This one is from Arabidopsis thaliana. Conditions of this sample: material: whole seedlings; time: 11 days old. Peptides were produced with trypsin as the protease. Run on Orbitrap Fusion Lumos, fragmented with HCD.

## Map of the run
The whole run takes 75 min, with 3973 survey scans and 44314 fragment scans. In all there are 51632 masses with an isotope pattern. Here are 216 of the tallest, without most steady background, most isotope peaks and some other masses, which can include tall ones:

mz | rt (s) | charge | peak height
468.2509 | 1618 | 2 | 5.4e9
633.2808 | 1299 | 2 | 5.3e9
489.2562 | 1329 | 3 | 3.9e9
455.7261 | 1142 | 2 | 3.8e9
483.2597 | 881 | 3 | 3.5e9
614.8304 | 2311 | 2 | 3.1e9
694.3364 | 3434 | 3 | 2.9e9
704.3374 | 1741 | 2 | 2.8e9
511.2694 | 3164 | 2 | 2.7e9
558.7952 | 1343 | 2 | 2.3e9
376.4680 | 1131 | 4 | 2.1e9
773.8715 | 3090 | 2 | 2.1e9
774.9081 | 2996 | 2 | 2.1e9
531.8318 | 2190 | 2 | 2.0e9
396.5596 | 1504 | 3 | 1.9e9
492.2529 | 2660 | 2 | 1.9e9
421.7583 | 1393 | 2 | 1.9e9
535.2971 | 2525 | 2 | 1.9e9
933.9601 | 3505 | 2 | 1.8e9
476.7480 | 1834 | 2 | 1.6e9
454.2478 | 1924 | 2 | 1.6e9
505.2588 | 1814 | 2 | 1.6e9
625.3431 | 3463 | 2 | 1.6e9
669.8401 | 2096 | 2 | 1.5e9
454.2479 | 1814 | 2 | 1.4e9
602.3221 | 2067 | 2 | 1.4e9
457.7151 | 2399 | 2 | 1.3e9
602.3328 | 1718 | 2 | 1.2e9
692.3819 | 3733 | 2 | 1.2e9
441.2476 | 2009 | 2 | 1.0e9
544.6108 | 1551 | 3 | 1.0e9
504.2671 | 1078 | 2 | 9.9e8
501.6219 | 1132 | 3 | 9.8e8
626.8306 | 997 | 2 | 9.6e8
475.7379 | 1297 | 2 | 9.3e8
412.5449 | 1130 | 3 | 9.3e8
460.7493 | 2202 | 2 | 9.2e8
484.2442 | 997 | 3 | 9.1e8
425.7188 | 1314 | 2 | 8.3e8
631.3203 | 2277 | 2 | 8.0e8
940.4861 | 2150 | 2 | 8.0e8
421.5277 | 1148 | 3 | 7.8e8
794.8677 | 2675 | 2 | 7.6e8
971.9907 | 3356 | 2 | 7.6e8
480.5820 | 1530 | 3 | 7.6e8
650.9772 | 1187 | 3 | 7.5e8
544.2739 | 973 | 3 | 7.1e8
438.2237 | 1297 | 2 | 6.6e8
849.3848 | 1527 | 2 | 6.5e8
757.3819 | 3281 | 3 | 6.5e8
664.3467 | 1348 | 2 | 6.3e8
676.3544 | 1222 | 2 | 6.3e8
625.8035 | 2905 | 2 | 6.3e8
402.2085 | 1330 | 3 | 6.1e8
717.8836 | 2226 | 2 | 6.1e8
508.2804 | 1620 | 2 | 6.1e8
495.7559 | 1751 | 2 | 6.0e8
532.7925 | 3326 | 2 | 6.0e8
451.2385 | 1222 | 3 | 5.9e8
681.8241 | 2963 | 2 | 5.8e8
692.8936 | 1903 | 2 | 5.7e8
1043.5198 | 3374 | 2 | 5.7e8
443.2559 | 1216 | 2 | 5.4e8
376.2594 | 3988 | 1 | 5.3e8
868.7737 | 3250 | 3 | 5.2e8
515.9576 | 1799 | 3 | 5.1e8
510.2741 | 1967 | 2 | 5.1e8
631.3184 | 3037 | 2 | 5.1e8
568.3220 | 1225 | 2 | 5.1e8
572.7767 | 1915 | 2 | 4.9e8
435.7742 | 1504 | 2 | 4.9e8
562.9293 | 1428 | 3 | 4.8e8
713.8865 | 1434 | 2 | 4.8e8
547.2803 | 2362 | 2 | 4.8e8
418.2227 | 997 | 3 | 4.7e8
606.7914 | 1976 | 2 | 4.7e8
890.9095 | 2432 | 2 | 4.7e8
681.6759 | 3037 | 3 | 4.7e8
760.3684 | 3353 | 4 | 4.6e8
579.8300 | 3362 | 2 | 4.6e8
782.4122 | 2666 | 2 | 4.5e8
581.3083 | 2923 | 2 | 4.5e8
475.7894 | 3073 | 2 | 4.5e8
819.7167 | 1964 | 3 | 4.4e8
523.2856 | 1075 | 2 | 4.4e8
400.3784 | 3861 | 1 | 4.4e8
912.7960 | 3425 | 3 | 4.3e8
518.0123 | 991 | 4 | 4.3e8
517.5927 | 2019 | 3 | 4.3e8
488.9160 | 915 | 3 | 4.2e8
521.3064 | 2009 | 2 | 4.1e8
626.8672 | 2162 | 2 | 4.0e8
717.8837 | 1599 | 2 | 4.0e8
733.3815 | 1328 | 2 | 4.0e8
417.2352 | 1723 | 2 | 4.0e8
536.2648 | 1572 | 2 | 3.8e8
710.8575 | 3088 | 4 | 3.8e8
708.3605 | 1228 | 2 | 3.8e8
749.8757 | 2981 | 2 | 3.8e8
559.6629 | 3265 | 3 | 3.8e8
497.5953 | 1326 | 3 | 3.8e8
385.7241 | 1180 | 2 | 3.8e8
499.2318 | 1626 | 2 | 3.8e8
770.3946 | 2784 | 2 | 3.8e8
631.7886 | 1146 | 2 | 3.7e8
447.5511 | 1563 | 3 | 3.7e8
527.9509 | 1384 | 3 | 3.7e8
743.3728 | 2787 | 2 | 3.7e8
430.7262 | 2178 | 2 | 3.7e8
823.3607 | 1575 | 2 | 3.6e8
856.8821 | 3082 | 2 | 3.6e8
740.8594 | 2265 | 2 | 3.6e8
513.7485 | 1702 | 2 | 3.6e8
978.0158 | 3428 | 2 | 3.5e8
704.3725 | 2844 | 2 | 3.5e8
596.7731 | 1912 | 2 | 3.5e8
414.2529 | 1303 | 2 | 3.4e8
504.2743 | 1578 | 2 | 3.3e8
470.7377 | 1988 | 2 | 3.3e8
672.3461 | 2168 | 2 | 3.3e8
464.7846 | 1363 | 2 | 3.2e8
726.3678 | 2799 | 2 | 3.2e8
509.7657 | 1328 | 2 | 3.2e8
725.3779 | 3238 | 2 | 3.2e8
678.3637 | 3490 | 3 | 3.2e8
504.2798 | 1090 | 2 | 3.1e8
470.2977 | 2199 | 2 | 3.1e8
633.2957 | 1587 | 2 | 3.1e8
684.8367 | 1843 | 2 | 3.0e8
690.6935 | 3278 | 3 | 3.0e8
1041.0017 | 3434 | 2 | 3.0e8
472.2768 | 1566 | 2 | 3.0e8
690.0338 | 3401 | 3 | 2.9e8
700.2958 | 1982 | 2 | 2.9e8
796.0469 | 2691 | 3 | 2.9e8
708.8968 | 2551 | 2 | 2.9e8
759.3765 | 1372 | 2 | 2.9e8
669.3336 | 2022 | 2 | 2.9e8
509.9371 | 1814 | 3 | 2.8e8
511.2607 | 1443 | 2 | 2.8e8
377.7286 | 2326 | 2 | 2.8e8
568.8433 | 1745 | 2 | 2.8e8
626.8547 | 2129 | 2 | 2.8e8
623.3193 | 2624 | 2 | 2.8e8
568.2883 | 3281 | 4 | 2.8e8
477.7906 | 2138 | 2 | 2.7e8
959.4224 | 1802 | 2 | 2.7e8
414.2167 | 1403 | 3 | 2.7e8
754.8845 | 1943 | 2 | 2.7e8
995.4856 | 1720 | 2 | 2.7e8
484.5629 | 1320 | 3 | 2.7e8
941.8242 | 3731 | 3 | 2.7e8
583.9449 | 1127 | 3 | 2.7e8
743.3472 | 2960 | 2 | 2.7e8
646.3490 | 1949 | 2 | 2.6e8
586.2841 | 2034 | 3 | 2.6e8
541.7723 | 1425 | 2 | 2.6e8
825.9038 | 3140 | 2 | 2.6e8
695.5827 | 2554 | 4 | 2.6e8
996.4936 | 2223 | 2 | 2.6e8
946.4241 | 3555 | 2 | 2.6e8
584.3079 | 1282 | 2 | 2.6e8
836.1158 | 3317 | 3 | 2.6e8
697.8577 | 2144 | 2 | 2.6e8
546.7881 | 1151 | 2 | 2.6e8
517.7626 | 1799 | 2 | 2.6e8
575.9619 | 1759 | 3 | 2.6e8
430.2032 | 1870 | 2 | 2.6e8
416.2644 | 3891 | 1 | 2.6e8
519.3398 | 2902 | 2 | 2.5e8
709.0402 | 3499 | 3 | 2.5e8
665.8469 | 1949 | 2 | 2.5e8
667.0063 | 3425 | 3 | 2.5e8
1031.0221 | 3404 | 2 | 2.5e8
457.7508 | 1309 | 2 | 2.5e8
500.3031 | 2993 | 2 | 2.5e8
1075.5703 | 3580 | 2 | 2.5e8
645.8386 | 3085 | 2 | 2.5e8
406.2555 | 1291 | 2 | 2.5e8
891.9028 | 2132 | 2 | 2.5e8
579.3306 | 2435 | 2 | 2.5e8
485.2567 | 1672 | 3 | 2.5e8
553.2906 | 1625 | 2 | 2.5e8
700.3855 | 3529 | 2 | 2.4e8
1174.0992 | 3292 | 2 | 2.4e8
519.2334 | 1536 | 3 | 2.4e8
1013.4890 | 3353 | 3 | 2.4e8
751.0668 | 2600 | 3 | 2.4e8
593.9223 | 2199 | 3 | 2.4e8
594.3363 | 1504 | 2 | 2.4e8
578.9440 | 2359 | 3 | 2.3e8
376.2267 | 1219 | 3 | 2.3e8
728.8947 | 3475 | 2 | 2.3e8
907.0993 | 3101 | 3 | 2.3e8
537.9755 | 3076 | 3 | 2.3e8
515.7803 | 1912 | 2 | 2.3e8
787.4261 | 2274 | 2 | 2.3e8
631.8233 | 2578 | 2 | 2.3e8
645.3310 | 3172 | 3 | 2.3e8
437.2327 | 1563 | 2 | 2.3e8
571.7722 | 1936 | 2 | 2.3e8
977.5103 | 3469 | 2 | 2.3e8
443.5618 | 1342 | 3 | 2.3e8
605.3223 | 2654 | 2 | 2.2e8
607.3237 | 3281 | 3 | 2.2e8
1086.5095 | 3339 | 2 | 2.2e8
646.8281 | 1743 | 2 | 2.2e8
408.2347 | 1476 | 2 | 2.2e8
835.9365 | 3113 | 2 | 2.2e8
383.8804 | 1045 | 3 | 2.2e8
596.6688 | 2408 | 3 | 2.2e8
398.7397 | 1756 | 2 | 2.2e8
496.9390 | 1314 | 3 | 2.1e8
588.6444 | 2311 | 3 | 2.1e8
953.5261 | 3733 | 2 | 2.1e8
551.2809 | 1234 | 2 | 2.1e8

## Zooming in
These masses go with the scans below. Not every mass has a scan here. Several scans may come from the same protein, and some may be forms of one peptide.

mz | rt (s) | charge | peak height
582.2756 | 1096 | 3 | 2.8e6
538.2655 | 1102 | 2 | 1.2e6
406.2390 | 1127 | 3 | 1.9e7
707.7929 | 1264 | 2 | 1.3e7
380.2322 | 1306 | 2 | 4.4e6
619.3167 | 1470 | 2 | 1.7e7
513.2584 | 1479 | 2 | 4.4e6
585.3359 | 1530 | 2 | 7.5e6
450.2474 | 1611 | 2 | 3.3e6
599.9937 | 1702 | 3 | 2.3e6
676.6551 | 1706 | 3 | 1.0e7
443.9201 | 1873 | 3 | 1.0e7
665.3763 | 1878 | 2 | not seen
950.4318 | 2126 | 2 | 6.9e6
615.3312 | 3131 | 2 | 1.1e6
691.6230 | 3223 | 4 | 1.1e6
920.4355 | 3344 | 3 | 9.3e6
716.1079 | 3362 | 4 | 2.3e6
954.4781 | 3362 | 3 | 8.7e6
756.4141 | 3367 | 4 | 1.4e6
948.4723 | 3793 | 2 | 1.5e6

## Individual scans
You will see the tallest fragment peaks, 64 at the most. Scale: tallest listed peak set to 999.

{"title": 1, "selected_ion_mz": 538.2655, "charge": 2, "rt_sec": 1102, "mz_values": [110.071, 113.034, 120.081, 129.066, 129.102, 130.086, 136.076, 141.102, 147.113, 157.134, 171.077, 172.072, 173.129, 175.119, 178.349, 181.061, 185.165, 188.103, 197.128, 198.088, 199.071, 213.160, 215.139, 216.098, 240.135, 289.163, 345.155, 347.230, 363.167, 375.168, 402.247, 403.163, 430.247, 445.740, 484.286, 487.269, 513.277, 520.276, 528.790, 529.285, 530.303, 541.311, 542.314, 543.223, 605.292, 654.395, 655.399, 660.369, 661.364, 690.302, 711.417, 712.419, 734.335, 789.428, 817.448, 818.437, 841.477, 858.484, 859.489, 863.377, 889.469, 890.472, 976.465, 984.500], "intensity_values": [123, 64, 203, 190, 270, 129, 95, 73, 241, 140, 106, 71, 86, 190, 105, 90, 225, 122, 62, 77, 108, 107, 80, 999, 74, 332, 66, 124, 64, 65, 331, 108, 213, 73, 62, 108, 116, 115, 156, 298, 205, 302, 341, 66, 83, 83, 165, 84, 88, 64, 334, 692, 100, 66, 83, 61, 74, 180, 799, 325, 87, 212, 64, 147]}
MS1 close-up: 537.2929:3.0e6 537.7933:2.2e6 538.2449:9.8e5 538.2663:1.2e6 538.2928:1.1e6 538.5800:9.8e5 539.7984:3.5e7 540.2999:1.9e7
What each peak is: 175.12 y1, 185.17 a2, 213.16 b2, 605.29 y5, 734.34 y6, 863.38 y7, 976.47 y8
Suggested sequence: VLEEVDTDR
Assignment confidence: 90%
Not ruled out: none
Source protein: Probable calcium-binding protein CML27 (CML27, Q9LE22)
Another precursor seems to contribute: TNFGIGHSIK, charge 2, m/z 537.29; its peaks: 147.11 y1, 216.10 b2, 347.23 y3, 363.17 b3, 541.31 y5, 654.40 y6, 711.42 y7, 858.48 y8

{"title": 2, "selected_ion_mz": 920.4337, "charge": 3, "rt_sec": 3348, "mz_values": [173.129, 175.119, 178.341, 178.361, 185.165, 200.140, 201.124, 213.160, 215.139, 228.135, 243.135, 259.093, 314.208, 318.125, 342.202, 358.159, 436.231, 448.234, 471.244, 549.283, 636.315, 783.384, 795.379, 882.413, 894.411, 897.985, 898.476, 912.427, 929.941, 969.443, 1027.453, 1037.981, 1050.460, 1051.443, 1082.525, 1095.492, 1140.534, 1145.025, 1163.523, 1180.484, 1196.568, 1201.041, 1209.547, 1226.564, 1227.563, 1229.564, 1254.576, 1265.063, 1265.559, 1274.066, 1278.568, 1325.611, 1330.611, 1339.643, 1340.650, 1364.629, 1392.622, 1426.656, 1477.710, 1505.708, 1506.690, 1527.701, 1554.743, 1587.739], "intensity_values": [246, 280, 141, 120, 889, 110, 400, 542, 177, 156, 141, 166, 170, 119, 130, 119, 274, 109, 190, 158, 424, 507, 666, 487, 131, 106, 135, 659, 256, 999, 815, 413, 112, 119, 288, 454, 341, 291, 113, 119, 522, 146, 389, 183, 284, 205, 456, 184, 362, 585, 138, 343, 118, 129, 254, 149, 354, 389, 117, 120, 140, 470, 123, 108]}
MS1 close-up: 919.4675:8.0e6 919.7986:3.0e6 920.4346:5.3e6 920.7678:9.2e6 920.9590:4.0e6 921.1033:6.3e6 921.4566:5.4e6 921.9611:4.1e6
What each peak is: 175.12 y1, 185.17 a2, 200.14 int IN-CO, 213.16 b2, 215.14 int TL, 228.14 int IN, 243.14 int LE, 259.09 int EE, 314.21 a3, 318.13 y2-NH3, 342.20 b3, 358.16 int EEV, 448.23 y3, 471.24 b4, 549.28 y4, 636.32 y5, 783.38 y6, 894.41 y7-H2O, 912.43 y7, 929.94 y15^2, 1027.45 y8, 1037.98 y17^2, 1095.49 y18^2, 1140.53 y9, 1145.03 y19^2, 1201.04 y20-NH3^2, 1209.55 y20^2, 1229.56 b11, 1254.58 y10, 1265.06 y21-H2O^2, 1265.56 y21-NH3^2, 1274.07 y21^2, 1330.61 y22^2, 1364.63 a12, 1392.62 b12, 1477.71 a13, 1505.71 b13, 1587.74 y13
Suggested sequence: VLEEVDTDRDGYINLDEFSTLC[Carbamidomethyl]R
Assignment confidence: 99%
Not ruled out: none
Source protein: Probable calcium-binding protein CML27 (CML27, Q9LE22)

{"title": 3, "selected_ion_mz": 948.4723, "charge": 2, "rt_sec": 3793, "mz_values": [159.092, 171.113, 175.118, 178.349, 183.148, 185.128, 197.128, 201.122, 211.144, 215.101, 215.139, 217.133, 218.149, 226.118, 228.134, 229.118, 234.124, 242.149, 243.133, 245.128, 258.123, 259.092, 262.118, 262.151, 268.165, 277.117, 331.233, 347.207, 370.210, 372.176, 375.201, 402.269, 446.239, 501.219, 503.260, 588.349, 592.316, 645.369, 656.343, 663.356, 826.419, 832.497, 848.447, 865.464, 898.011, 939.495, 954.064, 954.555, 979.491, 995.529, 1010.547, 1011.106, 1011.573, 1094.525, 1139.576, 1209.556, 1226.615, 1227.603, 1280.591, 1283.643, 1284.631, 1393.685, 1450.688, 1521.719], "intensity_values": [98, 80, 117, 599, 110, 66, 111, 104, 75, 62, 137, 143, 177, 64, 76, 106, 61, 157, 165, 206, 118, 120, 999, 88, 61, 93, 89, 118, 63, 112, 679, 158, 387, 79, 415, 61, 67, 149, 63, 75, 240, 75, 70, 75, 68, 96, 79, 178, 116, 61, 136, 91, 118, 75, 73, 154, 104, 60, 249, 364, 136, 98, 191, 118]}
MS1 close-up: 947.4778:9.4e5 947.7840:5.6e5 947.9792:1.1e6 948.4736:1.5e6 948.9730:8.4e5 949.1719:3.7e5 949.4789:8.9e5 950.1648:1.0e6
What each peak is: 159.09 imm. W, 171.11 int GI, 185.13 int IA, 201.12 y2-NH3, 218.15 y2, 234.12 a2, 242.15 int IAG, 258.12 int WA, 262.12 b2, 331.23 y3, 347.21 a3, 375.20 b3, 402.27 y4, 446.24 b4, 503.26 b5, 588.35 y5, 645.37 y6, 979.49 y9, 1094.53 y10, 1209.56 y11, 1280.59 y12, 1450.69 y14, 1521.72 y15
Suggested sequence: [Carbamyl]-AFIAGIADDNGYGWAIAK
Assignment confidence: 90%
Not ruled out: none
Source protein: Enoyl-[acyl-carrier-protein] reductase [NADH], chloroplastic (MOD1, Q9SLA8)

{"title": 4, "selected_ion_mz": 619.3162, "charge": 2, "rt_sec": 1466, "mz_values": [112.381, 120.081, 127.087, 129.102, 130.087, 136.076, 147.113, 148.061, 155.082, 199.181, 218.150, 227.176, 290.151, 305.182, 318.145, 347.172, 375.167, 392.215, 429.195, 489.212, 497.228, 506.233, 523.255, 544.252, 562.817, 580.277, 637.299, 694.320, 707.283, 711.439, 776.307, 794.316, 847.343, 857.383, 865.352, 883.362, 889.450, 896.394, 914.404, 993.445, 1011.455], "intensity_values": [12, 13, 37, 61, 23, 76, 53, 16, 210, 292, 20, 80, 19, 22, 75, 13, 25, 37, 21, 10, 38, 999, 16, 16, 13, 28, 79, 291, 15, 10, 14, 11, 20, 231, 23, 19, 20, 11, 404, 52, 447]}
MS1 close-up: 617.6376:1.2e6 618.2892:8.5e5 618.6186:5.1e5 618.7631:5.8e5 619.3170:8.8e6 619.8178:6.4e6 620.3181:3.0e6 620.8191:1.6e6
What each peak is: 127.09 int PG-CO, 129.10 y1-H2O, 130.09 y1-NH3, 136.08 imm. Y, 147.11 y1, 155.08 int PG, 199.18 a2, 218.15 y2, 227.18 b2, 305.18 y3, 318.15 int PGY, 375.17 int PGYG, 392.22 y4, 429.20 y9^2, 489.21 int PGYGGG, 497.23 y11-H2O^2, 506.23 y11^2, 523.26 y5, 580.28 y6, 637.30 y7, 694.32 y8, 857.38 y9, 896.39 y10-H2O, 914.40 y10, 993.45 y11-H2O, 1011.46 y11
Suggested sequence: IIPGYGGGMSSAK
Assignment confidence: 99%
Not ruled out: none
Source protein: Enoyl-[acyl-carrier-protein] reductase [NADH], chloroplastic (MOD1, Q9SLA8)

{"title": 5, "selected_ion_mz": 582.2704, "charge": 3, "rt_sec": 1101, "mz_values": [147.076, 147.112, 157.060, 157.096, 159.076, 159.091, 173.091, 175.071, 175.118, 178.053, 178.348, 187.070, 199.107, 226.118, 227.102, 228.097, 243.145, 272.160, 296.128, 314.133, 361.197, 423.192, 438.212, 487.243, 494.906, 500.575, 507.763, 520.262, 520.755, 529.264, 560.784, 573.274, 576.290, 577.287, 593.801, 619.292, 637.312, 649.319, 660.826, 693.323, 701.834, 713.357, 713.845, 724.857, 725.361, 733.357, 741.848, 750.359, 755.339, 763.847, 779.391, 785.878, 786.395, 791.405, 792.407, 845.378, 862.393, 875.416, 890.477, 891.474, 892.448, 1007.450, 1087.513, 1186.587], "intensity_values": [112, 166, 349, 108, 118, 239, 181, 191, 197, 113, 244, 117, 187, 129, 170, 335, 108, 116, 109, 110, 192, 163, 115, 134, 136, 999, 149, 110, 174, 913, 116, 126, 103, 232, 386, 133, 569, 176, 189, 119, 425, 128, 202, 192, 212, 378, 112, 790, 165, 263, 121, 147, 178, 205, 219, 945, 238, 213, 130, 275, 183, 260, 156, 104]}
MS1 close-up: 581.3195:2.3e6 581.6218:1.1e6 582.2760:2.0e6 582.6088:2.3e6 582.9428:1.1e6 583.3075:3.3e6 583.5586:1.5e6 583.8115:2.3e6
What each peak is: none made
Suggested sequence: none found

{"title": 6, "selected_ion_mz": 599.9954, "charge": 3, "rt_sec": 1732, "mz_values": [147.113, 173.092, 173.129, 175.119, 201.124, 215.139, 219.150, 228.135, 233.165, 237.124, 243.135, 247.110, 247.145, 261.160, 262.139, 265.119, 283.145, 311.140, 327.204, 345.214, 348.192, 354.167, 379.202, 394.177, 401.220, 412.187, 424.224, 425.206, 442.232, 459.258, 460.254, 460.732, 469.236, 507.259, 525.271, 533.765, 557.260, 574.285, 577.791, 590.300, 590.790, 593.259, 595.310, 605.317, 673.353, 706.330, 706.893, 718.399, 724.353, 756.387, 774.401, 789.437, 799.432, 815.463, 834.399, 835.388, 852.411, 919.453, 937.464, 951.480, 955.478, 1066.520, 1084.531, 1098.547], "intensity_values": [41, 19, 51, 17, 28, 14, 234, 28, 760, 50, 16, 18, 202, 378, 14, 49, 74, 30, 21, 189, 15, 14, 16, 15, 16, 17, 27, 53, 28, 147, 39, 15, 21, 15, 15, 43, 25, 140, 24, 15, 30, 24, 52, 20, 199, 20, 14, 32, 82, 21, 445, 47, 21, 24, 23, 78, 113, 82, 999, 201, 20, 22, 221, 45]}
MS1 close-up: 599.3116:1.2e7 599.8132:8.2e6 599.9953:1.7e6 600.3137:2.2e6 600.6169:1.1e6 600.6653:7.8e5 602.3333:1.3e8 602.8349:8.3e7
What each peak is: 173.13 a2, 175.12 y1, 201.12 b2, 706.89 y13^2, 799.43 y15^2, 815.46 y7
Suggested sequence: SLANGPEVSKPLLETSR
Assignment confidence: 60%
Not ruled out: something else (40%)
Source protein: Enoyl-[acyl-carrier-protein] reductase [NADH], chloroplastic (MOD1, Q9SLA8), if the peptide is right

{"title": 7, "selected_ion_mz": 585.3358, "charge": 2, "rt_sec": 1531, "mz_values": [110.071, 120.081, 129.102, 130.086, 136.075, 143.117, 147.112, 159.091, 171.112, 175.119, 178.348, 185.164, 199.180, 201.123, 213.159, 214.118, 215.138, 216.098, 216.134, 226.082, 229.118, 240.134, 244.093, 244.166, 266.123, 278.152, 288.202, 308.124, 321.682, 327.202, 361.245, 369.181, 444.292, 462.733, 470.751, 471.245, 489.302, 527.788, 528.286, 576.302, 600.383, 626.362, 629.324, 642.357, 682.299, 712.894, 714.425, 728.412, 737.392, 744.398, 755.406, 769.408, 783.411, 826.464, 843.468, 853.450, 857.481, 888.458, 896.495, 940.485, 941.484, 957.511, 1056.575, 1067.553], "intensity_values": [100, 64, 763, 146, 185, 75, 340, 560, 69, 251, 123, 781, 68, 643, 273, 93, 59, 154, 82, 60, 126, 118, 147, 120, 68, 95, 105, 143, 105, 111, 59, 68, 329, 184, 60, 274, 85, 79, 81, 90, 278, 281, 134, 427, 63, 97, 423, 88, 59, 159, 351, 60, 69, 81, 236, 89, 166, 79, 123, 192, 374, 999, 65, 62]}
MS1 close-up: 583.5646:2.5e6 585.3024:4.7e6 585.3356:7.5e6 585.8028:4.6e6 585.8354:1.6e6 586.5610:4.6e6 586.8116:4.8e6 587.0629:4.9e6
What each peak is: 175.12 y1, 185.16 a2, 213.16 b2, 214.12 int GVG, 288.20 y2, 327.20 b3, 444.29 y4, 600.38 y6, 714.43 y7, 843.47 y8, 940.49 y9-NH3, 957.51 y9, 1056.58 y10
Suggested sequence: LVNENGVGVIR
Assignment confidence: 99%
Not ruled out: none
Source protein: Probable nucleoredoxin 1 (At1g60420, O80763)

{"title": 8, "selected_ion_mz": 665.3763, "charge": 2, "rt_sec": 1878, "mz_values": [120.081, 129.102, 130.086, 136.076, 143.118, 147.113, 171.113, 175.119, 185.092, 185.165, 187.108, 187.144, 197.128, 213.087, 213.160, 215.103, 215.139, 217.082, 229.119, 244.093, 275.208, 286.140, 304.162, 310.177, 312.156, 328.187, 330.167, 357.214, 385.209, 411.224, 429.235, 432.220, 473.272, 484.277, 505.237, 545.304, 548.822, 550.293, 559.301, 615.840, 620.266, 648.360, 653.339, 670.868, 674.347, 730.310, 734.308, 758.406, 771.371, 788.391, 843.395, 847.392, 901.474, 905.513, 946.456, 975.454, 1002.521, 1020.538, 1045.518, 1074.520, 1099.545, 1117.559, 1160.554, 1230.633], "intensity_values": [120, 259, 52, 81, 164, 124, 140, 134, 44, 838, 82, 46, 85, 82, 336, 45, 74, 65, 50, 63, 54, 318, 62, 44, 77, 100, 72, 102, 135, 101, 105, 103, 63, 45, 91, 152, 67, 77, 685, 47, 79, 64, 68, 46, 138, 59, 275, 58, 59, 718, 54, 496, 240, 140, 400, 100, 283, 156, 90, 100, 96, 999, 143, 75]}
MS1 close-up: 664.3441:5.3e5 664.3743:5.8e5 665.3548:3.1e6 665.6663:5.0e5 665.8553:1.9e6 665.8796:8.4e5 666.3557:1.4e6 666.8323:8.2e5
What each peak is: 129.10 y1-H2O, 130.09 y1-NH3, 147.11 y1, 185.17 a2, 213.16 b2, 275.21 y2, 550.29 y10-H2O^2, 559.30 y10^2, 615.84 y11^2, 905.51 y8, 1002.52 y9-H2O, 1020.54 y9
Suggested sequence: VLPDGSLMEIKK
Assignment confidence: 99%
Not ruled out: none
Source protein: Enoyl-[acyl-carrier-protein] reductase [NADH], chloroplastic (MOD1, Q9SLA8)
Another precursor seems to contribute: GIDVVLNDESNR, charge 2, m/z 665.84; its peaks: 171.11 b2, 175.12 y1, 286.14 b3, 385.21 b4, 484.28 b5, 505.24 y4, 620.27 y5, 734.31 y6, 847.39 y7, 946.46 y8, 1160.55 y10

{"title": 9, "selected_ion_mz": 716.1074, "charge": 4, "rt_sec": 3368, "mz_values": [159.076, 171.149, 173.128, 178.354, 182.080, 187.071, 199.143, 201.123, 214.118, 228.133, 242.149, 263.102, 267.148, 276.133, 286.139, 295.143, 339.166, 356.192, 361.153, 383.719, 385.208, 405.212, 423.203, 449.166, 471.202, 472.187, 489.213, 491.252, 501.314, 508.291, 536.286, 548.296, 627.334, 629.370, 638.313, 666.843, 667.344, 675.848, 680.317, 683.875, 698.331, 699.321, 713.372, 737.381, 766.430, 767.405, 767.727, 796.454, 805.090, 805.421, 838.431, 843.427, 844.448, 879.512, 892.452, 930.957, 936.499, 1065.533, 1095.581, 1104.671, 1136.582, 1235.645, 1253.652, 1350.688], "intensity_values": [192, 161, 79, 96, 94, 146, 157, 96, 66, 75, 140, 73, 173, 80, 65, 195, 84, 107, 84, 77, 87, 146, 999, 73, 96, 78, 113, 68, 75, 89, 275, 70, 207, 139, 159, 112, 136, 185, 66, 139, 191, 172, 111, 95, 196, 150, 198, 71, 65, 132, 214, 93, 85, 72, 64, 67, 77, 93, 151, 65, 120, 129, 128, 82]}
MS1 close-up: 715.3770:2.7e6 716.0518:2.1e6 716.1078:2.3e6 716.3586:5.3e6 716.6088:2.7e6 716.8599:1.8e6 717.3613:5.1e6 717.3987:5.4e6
What each peak is: 159.08 a2, 187.07 b2, 383.72 y6^2, 449.17 b4, 501.31 y4, 548.30 y9^2, 627.33 y11^2, 629.37 y5, 683.88 y12^2, 766.43 y6, 805.09 y21^3, 805.42 y21^3 iso1, 843.43 y22^3, 879.51 y7, 892.45 y23^3, 1095.58 y9, 1235.65 y11-H2O, 1253.65 y11
Suggested sequence: DAFDLYDQDKNGLISASELHQVLNR
Assignment confidence: 90%
Not ruled out: none
Source protein: Probable calcium-binding protein CML27 (CML27, Q9LE22)

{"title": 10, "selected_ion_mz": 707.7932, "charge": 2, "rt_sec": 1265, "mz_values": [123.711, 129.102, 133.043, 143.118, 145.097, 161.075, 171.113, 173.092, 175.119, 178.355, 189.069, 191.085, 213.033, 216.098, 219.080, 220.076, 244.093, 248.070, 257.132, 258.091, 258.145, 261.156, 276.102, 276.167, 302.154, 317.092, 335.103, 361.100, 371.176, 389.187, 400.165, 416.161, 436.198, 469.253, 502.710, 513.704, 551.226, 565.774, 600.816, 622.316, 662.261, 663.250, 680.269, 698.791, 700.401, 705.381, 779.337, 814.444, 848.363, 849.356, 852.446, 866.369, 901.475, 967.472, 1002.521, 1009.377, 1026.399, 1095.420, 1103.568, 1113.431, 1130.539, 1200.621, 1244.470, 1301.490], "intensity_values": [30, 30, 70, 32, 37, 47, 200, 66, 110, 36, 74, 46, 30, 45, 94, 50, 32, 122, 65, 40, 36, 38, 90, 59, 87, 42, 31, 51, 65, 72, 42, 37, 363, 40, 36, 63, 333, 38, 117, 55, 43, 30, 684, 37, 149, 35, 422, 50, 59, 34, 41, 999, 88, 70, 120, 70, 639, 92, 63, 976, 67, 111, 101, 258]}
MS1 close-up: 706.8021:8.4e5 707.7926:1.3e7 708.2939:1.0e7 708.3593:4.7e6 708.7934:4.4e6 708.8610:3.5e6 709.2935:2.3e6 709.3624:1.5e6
What each peak is: 133.04 imm. C(cam), 143.12 a2, 161.08 int GM-CO, 171.11 b2, 175.12 y1, 189.07 int GM, 191.09 int MS-CO, 219.08 int MS, 220.08 int SC[Carbamidomethyl]-CO, 248.07 int SC[Carbamidomethyl], 258.09 int GMS-H2O, 276.10 int GMS, 276.17 y2, 302.15 b3, 317.09 int SC[Carbamidomethyl]S-H2O, 335.10 int SC[Carbamidomethyl]S, 371.18 b4-H2O, 389.19 b4, 436.20 y3, 513.70 y8^2, 551.23 y4, 662.26 y5-H2O, 680.27 y5, 698.79 precursor-H2O^2, 779.34 y6, 848.36 y7-H2O, 866.37 y7, 1009.38 y8-NH3, 1026.40 y8, 1095.42 y9-H2O, 1113.43 y9, 1244.47 y10, 1301.49 y11
Suggested sequence: LGMSC[Carbamidomethyl]SVEDC[Carbamidomethyl]TR
Assignment confidence: 99%
Not ruled out: none
Source protein: Probable calcium-binding protein CML27 (CML27, Q9LE22)

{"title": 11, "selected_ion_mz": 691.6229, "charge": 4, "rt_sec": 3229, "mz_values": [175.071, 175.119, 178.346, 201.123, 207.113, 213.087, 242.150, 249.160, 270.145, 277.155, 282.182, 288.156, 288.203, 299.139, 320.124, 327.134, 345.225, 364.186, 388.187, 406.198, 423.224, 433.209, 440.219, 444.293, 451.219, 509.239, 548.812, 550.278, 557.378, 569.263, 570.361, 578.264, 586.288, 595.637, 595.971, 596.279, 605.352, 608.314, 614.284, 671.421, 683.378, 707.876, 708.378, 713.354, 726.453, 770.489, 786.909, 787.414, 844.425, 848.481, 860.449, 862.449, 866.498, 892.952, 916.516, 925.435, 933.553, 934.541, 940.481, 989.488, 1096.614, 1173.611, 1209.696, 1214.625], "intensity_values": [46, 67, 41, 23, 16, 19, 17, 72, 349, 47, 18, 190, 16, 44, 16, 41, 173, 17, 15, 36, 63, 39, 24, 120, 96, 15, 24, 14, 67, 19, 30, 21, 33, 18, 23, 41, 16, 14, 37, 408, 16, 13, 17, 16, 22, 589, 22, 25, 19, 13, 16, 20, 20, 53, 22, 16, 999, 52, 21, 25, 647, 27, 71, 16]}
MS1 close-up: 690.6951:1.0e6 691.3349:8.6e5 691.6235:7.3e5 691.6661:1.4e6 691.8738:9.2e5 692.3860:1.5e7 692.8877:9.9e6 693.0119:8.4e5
What each peak is: 175.12 y1, 201.12 a2, 595.64 y16^3, 595.97 y16^3 iso1, 707.88 y12^2, 708.38 y12^2 iso1, 786.91 y14^2, 787.41 y6, 844.43 y15^2, 848.48 b8-H2O, 866.50 b8, 892.95 y16^2, 940.48 y17-H2O^2, 1214.63 y10
Suggested sequence: EVLKAPLDLPDSATVADLQEAFHKR
Assignment confidence: 90%
Not ruled out: none
Source protein: Very-long-chain enoyl-CoA reductase (ECR, Q9M2U2)
Another precursor seems to contribute: SSLYYVNLVGIR, charge 2, m/z 692.39; its peaks: 175.07 b2, 288.16 b3, 288.20 y2, 345.23 y3, 444.29 y4, 451.22 b4, 557.38 y5, 614.28 b5, 671.42 y6, 713.35 b6, 770.49 y7, 933.55 y8, 1096.61 y9, 1209.70 y10

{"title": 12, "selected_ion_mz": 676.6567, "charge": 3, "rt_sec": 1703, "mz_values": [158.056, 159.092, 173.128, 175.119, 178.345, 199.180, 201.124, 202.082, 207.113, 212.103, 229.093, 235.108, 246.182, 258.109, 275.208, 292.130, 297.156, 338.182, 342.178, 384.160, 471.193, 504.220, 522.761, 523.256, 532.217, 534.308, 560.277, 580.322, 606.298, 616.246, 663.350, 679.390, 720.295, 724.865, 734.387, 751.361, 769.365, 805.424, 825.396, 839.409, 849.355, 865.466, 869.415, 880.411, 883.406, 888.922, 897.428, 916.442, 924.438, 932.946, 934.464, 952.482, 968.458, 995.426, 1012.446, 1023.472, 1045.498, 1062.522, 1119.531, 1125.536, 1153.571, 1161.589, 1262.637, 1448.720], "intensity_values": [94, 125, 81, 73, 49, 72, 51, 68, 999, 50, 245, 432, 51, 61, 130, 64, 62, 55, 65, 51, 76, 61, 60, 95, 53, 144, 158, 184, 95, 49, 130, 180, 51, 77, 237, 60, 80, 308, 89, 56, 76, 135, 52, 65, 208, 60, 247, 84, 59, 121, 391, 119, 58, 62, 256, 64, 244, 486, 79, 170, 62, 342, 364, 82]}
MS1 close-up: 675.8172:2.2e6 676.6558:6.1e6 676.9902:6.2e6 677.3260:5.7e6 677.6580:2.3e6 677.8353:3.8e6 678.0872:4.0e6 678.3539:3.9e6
What each peak is: 159.09 imm. W, 173.13 int TV-CO, 201.12 int TV, 202.08 int SN, 207.11 a2, 235.11 b2, 258.11 int QE, 275.21 y2, 292.13 b3, 522.76 y9-H2O^2, 523.26 y9-NH3^2, 534.31 y4, 663.35 y5, 724.87 y12^2, 734.39 y6, 805.42 y7, 825.40 y14^2, 849.36 b8-H2O, 888.92 y16-NH3^2, 897.43 y16^2, 924.44 y17-NH3^2, 932.95 y17^2, 934.46 y8, 1045.50 y9-NH3, 1062.52 y9, 1161.59 y10, 1262.64 y11, 1448.72 y12
Suggested sequence: YAGSSNWTVQEAAEC[Carbamidomethyl]VKK
Assignment confidence: 99%
Not ruled out: none
Source protein: Enoyl-[acyl-carrier-protein] reductase [NADH], chloroplastic (MOD1, Q9SLA8)

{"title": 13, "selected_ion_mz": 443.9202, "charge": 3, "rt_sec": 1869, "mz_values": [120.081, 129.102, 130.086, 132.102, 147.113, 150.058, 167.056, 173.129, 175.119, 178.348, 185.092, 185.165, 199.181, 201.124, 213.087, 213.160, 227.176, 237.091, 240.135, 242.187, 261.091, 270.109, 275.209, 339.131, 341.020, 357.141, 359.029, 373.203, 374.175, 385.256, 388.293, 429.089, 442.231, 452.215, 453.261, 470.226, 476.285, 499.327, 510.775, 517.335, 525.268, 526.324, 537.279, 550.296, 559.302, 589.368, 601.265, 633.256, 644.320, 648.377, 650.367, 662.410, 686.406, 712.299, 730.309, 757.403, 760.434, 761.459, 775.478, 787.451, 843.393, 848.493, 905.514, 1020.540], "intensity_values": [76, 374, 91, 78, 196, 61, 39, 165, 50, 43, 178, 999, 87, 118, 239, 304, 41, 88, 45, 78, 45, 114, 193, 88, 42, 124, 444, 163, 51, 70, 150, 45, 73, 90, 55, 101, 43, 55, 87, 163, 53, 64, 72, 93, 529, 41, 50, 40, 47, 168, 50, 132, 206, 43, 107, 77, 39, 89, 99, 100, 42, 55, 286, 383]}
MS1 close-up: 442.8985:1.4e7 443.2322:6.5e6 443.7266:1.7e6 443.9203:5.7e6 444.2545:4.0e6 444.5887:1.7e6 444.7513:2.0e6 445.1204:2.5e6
Same neutral mass as scan 8, at another charge and at about the same time. Shared peaks include that scan's b2, y1, y2, y8, y9 and y10^2.
What each peak is: 129.10 y1-H2O, 130.09 y1-NH3, 147.11 y1, 173.13 int SL-CO, 185.09 int PD-CO, 185.17 a2, 201.12 int SL, 213.09 int PD, 213.16 b2, 242.19 int IK, 261.09 int ME, 270.11 int PDG, 275.21 y2, 357.14 int PDGS, 373.20 y10^3, 374.18 int LME, 388.29 y3, 453.26 y8^2, 470.23 int PDGSL, 499.33 y4-H2O, 510.78 y9^2, 517.34 y4, 550.30 y10-H2O^2, 559.30 y10^2, 601.27 int PDGSLM, 648.38 y5, 761.46 y6, 848.49 y7, 905.51 y8, 1020.54 y9
Suggested sequence: VLPDGSLMEIKK
Assignment confidence: 99%
Not ruled out: none
Source protein: Enoyl-[acyl-carrier-protein] reductase [NADH], chloroplastic (MOD1, Q9SLA8)

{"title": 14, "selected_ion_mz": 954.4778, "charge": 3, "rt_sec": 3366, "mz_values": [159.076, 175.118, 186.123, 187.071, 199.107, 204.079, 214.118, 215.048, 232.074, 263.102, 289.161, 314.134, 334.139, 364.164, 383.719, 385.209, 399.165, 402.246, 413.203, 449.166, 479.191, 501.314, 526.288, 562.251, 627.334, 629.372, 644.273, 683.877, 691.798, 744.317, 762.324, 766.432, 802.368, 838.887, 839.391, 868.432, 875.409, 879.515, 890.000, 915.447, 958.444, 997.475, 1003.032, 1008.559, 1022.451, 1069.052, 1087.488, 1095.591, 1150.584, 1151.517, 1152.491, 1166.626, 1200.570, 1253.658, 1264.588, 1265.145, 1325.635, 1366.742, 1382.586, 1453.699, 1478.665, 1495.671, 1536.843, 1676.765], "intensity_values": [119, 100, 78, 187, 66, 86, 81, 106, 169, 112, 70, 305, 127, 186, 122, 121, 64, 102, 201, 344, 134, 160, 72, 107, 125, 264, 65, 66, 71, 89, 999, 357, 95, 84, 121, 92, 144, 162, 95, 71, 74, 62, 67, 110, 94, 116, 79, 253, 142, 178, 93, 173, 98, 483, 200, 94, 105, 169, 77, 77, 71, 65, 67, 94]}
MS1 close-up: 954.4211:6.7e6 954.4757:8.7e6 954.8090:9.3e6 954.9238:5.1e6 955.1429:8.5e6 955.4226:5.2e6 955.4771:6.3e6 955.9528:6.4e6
The same neutral mass as scan 9, at another charge and at about the same time. Shared peaks include scan 9's y5, y6, y6^2, y7, y9, y11, y11^2 and y12^2.
What each peak is: 159.08 a2, 175.12 y1, 187.07 b2, 263.10 int FD, 289.16 y2, 334.14 b3, 383.72 y6^2, 402.25 y3, 449.17 b4, 501.31 y4, 562.25 b5, 627.33 y11^2, 629.37 y5, 683.88 y12^2, 691.80 b12^2, 766.43 y6, 839.39 b15-H2O^2, 875.41 b16-NH3^2, 879.52 y7, 890.00 y16^2, 1003.03 y18-NH3^2, 1008.56 y8, 1069.05 y19^2, 1095.59 y9, 1150.58 y20^2, 1166.63 y10, 1253.66 y11, 1366.74 y12, 1382.59 b12, 1495.67 b13, 1536.84 y14
Suggested sequence: DAFDLYDQDKNGLISASELHQVLNR
Assignment confidence: 99%
Not ruled out: none
Source protein: Probable calcium-binding protein CML27 (CML27, Q9LE22)
Another precursor seems to contribute: AC[Carbamidomethyl]PTDVLEM[Oxidation]IPWDGC[Carbamidomethyl]K, charge 2, m/z 954.42; its peaks: 232.07 b2, 364.16 y3, 479.19 y4, 644.27 b6, 762.32 y6, 1478.67 y12, 1676.77 y14

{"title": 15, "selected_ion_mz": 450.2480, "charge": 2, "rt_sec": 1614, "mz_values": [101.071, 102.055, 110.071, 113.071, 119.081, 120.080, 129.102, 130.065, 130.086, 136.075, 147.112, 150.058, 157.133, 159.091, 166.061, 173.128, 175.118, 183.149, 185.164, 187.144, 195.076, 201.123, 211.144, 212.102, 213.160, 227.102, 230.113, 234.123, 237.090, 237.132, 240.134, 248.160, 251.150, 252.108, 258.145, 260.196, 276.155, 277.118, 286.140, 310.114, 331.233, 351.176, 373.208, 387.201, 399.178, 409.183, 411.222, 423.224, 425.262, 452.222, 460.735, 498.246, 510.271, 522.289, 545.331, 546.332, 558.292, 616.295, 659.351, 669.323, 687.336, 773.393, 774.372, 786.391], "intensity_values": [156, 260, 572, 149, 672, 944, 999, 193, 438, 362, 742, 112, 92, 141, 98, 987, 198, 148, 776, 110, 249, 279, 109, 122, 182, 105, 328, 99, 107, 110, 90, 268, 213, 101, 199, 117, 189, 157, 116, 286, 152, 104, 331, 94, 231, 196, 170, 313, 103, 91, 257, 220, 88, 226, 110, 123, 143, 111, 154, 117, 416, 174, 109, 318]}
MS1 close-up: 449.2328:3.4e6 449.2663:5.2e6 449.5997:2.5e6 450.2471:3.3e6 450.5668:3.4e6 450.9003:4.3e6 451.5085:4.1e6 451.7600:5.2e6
What each peak is: 102.06 imm. E, 120.08 imm. F, 129.10 y1-H2O, 130.09 y1-NH3, 136.08 imm. Y, 147.11 y1, 185.16 a2, 213.16 b2, 248.16 y2, 411.22 y3, 558.29 y4, 669.32 y5-H2O, 687.34 y5
Suggested sequence: LVEFYTK
Assignment confidence: 99%
Not ruled out: none
Source protein: Probable nucleoredoxin 1 (At1g60420, O80763)

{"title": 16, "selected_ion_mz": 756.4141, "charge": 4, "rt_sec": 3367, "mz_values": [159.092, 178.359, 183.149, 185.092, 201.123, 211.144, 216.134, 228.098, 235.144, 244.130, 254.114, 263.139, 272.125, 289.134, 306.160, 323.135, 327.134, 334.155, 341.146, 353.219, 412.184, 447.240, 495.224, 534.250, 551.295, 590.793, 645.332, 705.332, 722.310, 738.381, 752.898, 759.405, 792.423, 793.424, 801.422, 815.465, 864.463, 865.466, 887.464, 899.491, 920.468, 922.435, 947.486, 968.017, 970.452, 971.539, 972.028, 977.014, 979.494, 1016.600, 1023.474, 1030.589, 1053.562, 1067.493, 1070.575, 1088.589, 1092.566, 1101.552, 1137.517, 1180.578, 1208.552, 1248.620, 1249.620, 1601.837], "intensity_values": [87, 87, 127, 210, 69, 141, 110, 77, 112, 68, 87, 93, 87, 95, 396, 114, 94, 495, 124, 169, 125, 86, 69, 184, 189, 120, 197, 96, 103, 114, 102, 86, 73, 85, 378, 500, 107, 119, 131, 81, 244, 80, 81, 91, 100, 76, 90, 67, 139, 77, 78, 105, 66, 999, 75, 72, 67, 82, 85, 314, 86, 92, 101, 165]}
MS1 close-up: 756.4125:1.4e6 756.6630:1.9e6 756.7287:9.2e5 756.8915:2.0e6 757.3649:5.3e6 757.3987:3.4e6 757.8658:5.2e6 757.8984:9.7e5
What each peak is: 216.13 a2, 244.13 b2, 792.42 y22^3, 815.47 y7, 887.46 b25^3, 899.49 y17^2, 947.49 b18^2, 968.02 y18^2, 971.54 b9-H2O, 1030.59 y9, 1070.58 b10-H2O, 1088.59 b10
Suggested sequence: KDFGSIDILVHSLANGPEVSKPLLETSR
Assignment confidence: 90%
Not ruled out: none
Source protein: Enoyl-[acyl-carrier-protein] reductase [NADH], chloroplastic (MOD1, Q9SLA8)

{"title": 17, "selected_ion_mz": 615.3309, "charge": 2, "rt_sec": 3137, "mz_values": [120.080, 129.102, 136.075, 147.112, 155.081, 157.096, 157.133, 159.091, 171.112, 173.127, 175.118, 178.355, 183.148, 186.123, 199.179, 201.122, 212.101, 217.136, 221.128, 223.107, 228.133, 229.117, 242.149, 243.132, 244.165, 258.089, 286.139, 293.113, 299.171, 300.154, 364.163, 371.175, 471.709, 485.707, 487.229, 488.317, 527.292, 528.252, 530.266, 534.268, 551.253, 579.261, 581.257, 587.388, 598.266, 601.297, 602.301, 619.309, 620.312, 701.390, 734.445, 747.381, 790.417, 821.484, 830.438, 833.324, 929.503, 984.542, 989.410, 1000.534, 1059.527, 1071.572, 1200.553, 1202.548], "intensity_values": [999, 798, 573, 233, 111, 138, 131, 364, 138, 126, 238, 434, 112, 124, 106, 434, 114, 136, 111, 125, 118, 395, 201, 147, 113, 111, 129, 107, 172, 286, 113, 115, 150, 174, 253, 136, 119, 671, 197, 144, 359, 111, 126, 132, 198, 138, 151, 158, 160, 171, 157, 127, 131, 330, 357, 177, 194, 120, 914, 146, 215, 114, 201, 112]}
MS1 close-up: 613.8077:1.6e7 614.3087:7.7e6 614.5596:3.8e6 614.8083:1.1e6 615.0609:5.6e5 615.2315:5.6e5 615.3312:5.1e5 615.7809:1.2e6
What each peak is: 120.08 imm. F, 136.08 imm. Y, 175.12 y1, 488.32 y4, 527.29 y9-H2O^2, 587.39 y5, 734.45 y6, 821.48 y7, 984.54 y8, 1071.57 y9
Suggested sequence: ASSYSFVSLLR
Assignment confidence: 95%
Not ruled out: none
Source protein: Enoyl-[acyl-carrier-protein] reductase [NADH], chloroplastic (MOD1, Q9SLA8)

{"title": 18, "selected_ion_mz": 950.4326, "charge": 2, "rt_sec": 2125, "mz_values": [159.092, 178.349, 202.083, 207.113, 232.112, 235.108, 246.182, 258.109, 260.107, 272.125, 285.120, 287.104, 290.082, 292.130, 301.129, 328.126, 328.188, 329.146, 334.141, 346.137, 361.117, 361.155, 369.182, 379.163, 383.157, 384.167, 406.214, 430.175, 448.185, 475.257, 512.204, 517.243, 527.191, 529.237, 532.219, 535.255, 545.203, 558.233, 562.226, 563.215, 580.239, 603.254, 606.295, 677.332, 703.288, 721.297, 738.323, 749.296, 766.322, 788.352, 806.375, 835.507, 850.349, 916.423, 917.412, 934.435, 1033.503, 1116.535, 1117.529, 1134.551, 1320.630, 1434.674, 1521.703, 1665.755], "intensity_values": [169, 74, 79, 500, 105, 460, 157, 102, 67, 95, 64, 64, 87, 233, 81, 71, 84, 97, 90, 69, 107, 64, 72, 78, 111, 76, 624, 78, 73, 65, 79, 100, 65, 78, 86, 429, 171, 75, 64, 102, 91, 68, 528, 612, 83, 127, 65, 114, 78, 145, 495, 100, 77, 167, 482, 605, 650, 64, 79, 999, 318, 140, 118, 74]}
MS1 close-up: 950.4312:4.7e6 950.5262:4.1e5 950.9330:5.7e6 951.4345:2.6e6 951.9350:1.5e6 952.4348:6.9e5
Compared with scan 12, this peptide measures about 128.10 Da lighter. Recurring here: scan 12's b2 and b3. Shifted by that mass: scan 12's y4 to 406.21 (y3 here), y5 to 535.26 (y4 here), y6 to 606.30 (y5 here), y7 to 677.33 (y6 here), y8 to 806.38 (y7 here).
What each peak is: 159.09 imm. W, 202.08 int SN, 207.11 a2, 232.11 int C[Carbamidomethyl]V-CO, 235.11 b2, 246.18 y2, 258.11 int QE, 260.11 int C[Carbamidomethyl]V, 272.13 int EAA, 290.08 int EC[Carbamidomethyl], 292.13 b3, 301.13 int NW, 329.15 int QEA, 346.14 int GSSN, 361.12 int AEC[Carbamidomethyl], 361.16 b4-H2O, 379.16 b4, 406.21 y3, 448.19 b5-H2O, 517.24 y4-H2O, 535.26 y4, 562.23 b6-H2O, 563.22 b6-NH3, 580.24 b6, 606.30 y5, 677.33 y6, 738.32 a7, 749.30 b7-NH3, 766.32 b7, 806.38 y7, 916.42 y8-H2O, 917.41 y8-NH3, 934.44 y8, 1033.50 y9, 1116.54 y10-H2O, 1117.53 y10-NH3, 1134.55 y10, 1320.63 y11, 1434.67 y12, 1521.70 y13, 1665.76 y15
Suggested sequence: YAGSSNWTVQEAAEC[Carbamidomethyl]VK
Assignment confidence: 99%
Not ruled out: none
Source protein: Enoyl-[acyl-carrier-protein] reductase [NADH], chloroplastic (MOD1, Q9SLA8)

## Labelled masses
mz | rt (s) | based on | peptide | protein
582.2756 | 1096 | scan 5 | unknown | -
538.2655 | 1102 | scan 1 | VLEEVDTDR | CML27
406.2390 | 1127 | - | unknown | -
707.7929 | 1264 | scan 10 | LGMSC[Carbamidomethyl]SVEDC[Carbamidomethyl]TR | CML27
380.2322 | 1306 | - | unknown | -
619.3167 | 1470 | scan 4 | IIPGYGGGMSSAK | MOD1
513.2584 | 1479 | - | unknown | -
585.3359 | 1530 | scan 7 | LVNENGVGVIR | At1g60420
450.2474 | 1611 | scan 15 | LVEFYTK | At1g60420
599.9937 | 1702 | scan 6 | SLANGPEVSKPLLETSR (uncertain) | MOD1, if the peptide is right
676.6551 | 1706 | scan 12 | YAGSSNWTVQEAAEC[Carbamidomethyl]VKK | MOD1
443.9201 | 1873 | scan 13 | VLPDGSLMEIKK | MOD1
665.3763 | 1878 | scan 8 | VLPDGSLMEIKK | MOD1
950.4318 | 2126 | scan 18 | YAGSSNWTVQEAAEC[Carbamidomethyl]VK | MOD1
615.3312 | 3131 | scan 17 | ASSYSFVSLLR | MOD1
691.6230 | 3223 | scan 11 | EVLKAPLDLPDSATVADLQEAFHKR | ECR
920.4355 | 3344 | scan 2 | VLEEVDTDRDGYINLDEFSTLC[Carbamidomethyl]R | CML27
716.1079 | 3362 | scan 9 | DAFDLYDQDKNGLISASELHQVLNR | CML27
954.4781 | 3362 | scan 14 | DAFDLYDQDKNGLISASELHQVLNR | CML27
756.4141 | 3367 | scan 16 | KDFGSIDILVHSLANGPEVSKPLLETSR | MOD1
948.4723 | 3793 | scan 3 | [Carbamyl]-AFIAGIADDNGYGWAIAK | MOD1

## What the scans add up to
- Scans 1, 2, 9, 10 and 14: 4 peptides of Probable calcium-binding protein CML27 (CML27, Q9LE22). These scans cover residues 63-85 and 95-131 of its 170 residues.
- Scans 3, 4, 8, 12, 13, 16, 17 and 18: 7 peptides of Enoyl-[acyl-carrier-protein] reductase [NADH], chloroplastic (MOD1, Q9SLA8). These scans cover residues 97-114, 149-160, 184-228, 237-247 and 270-282 of its 390 residues. Scan 6 may belong here too.
- Scans 7 and 15: 2 peptides of Probable nucleoredoxin 1 (At1g60420, O80763). These scans cover residues 136-146 and 225-231 of its 578 residues.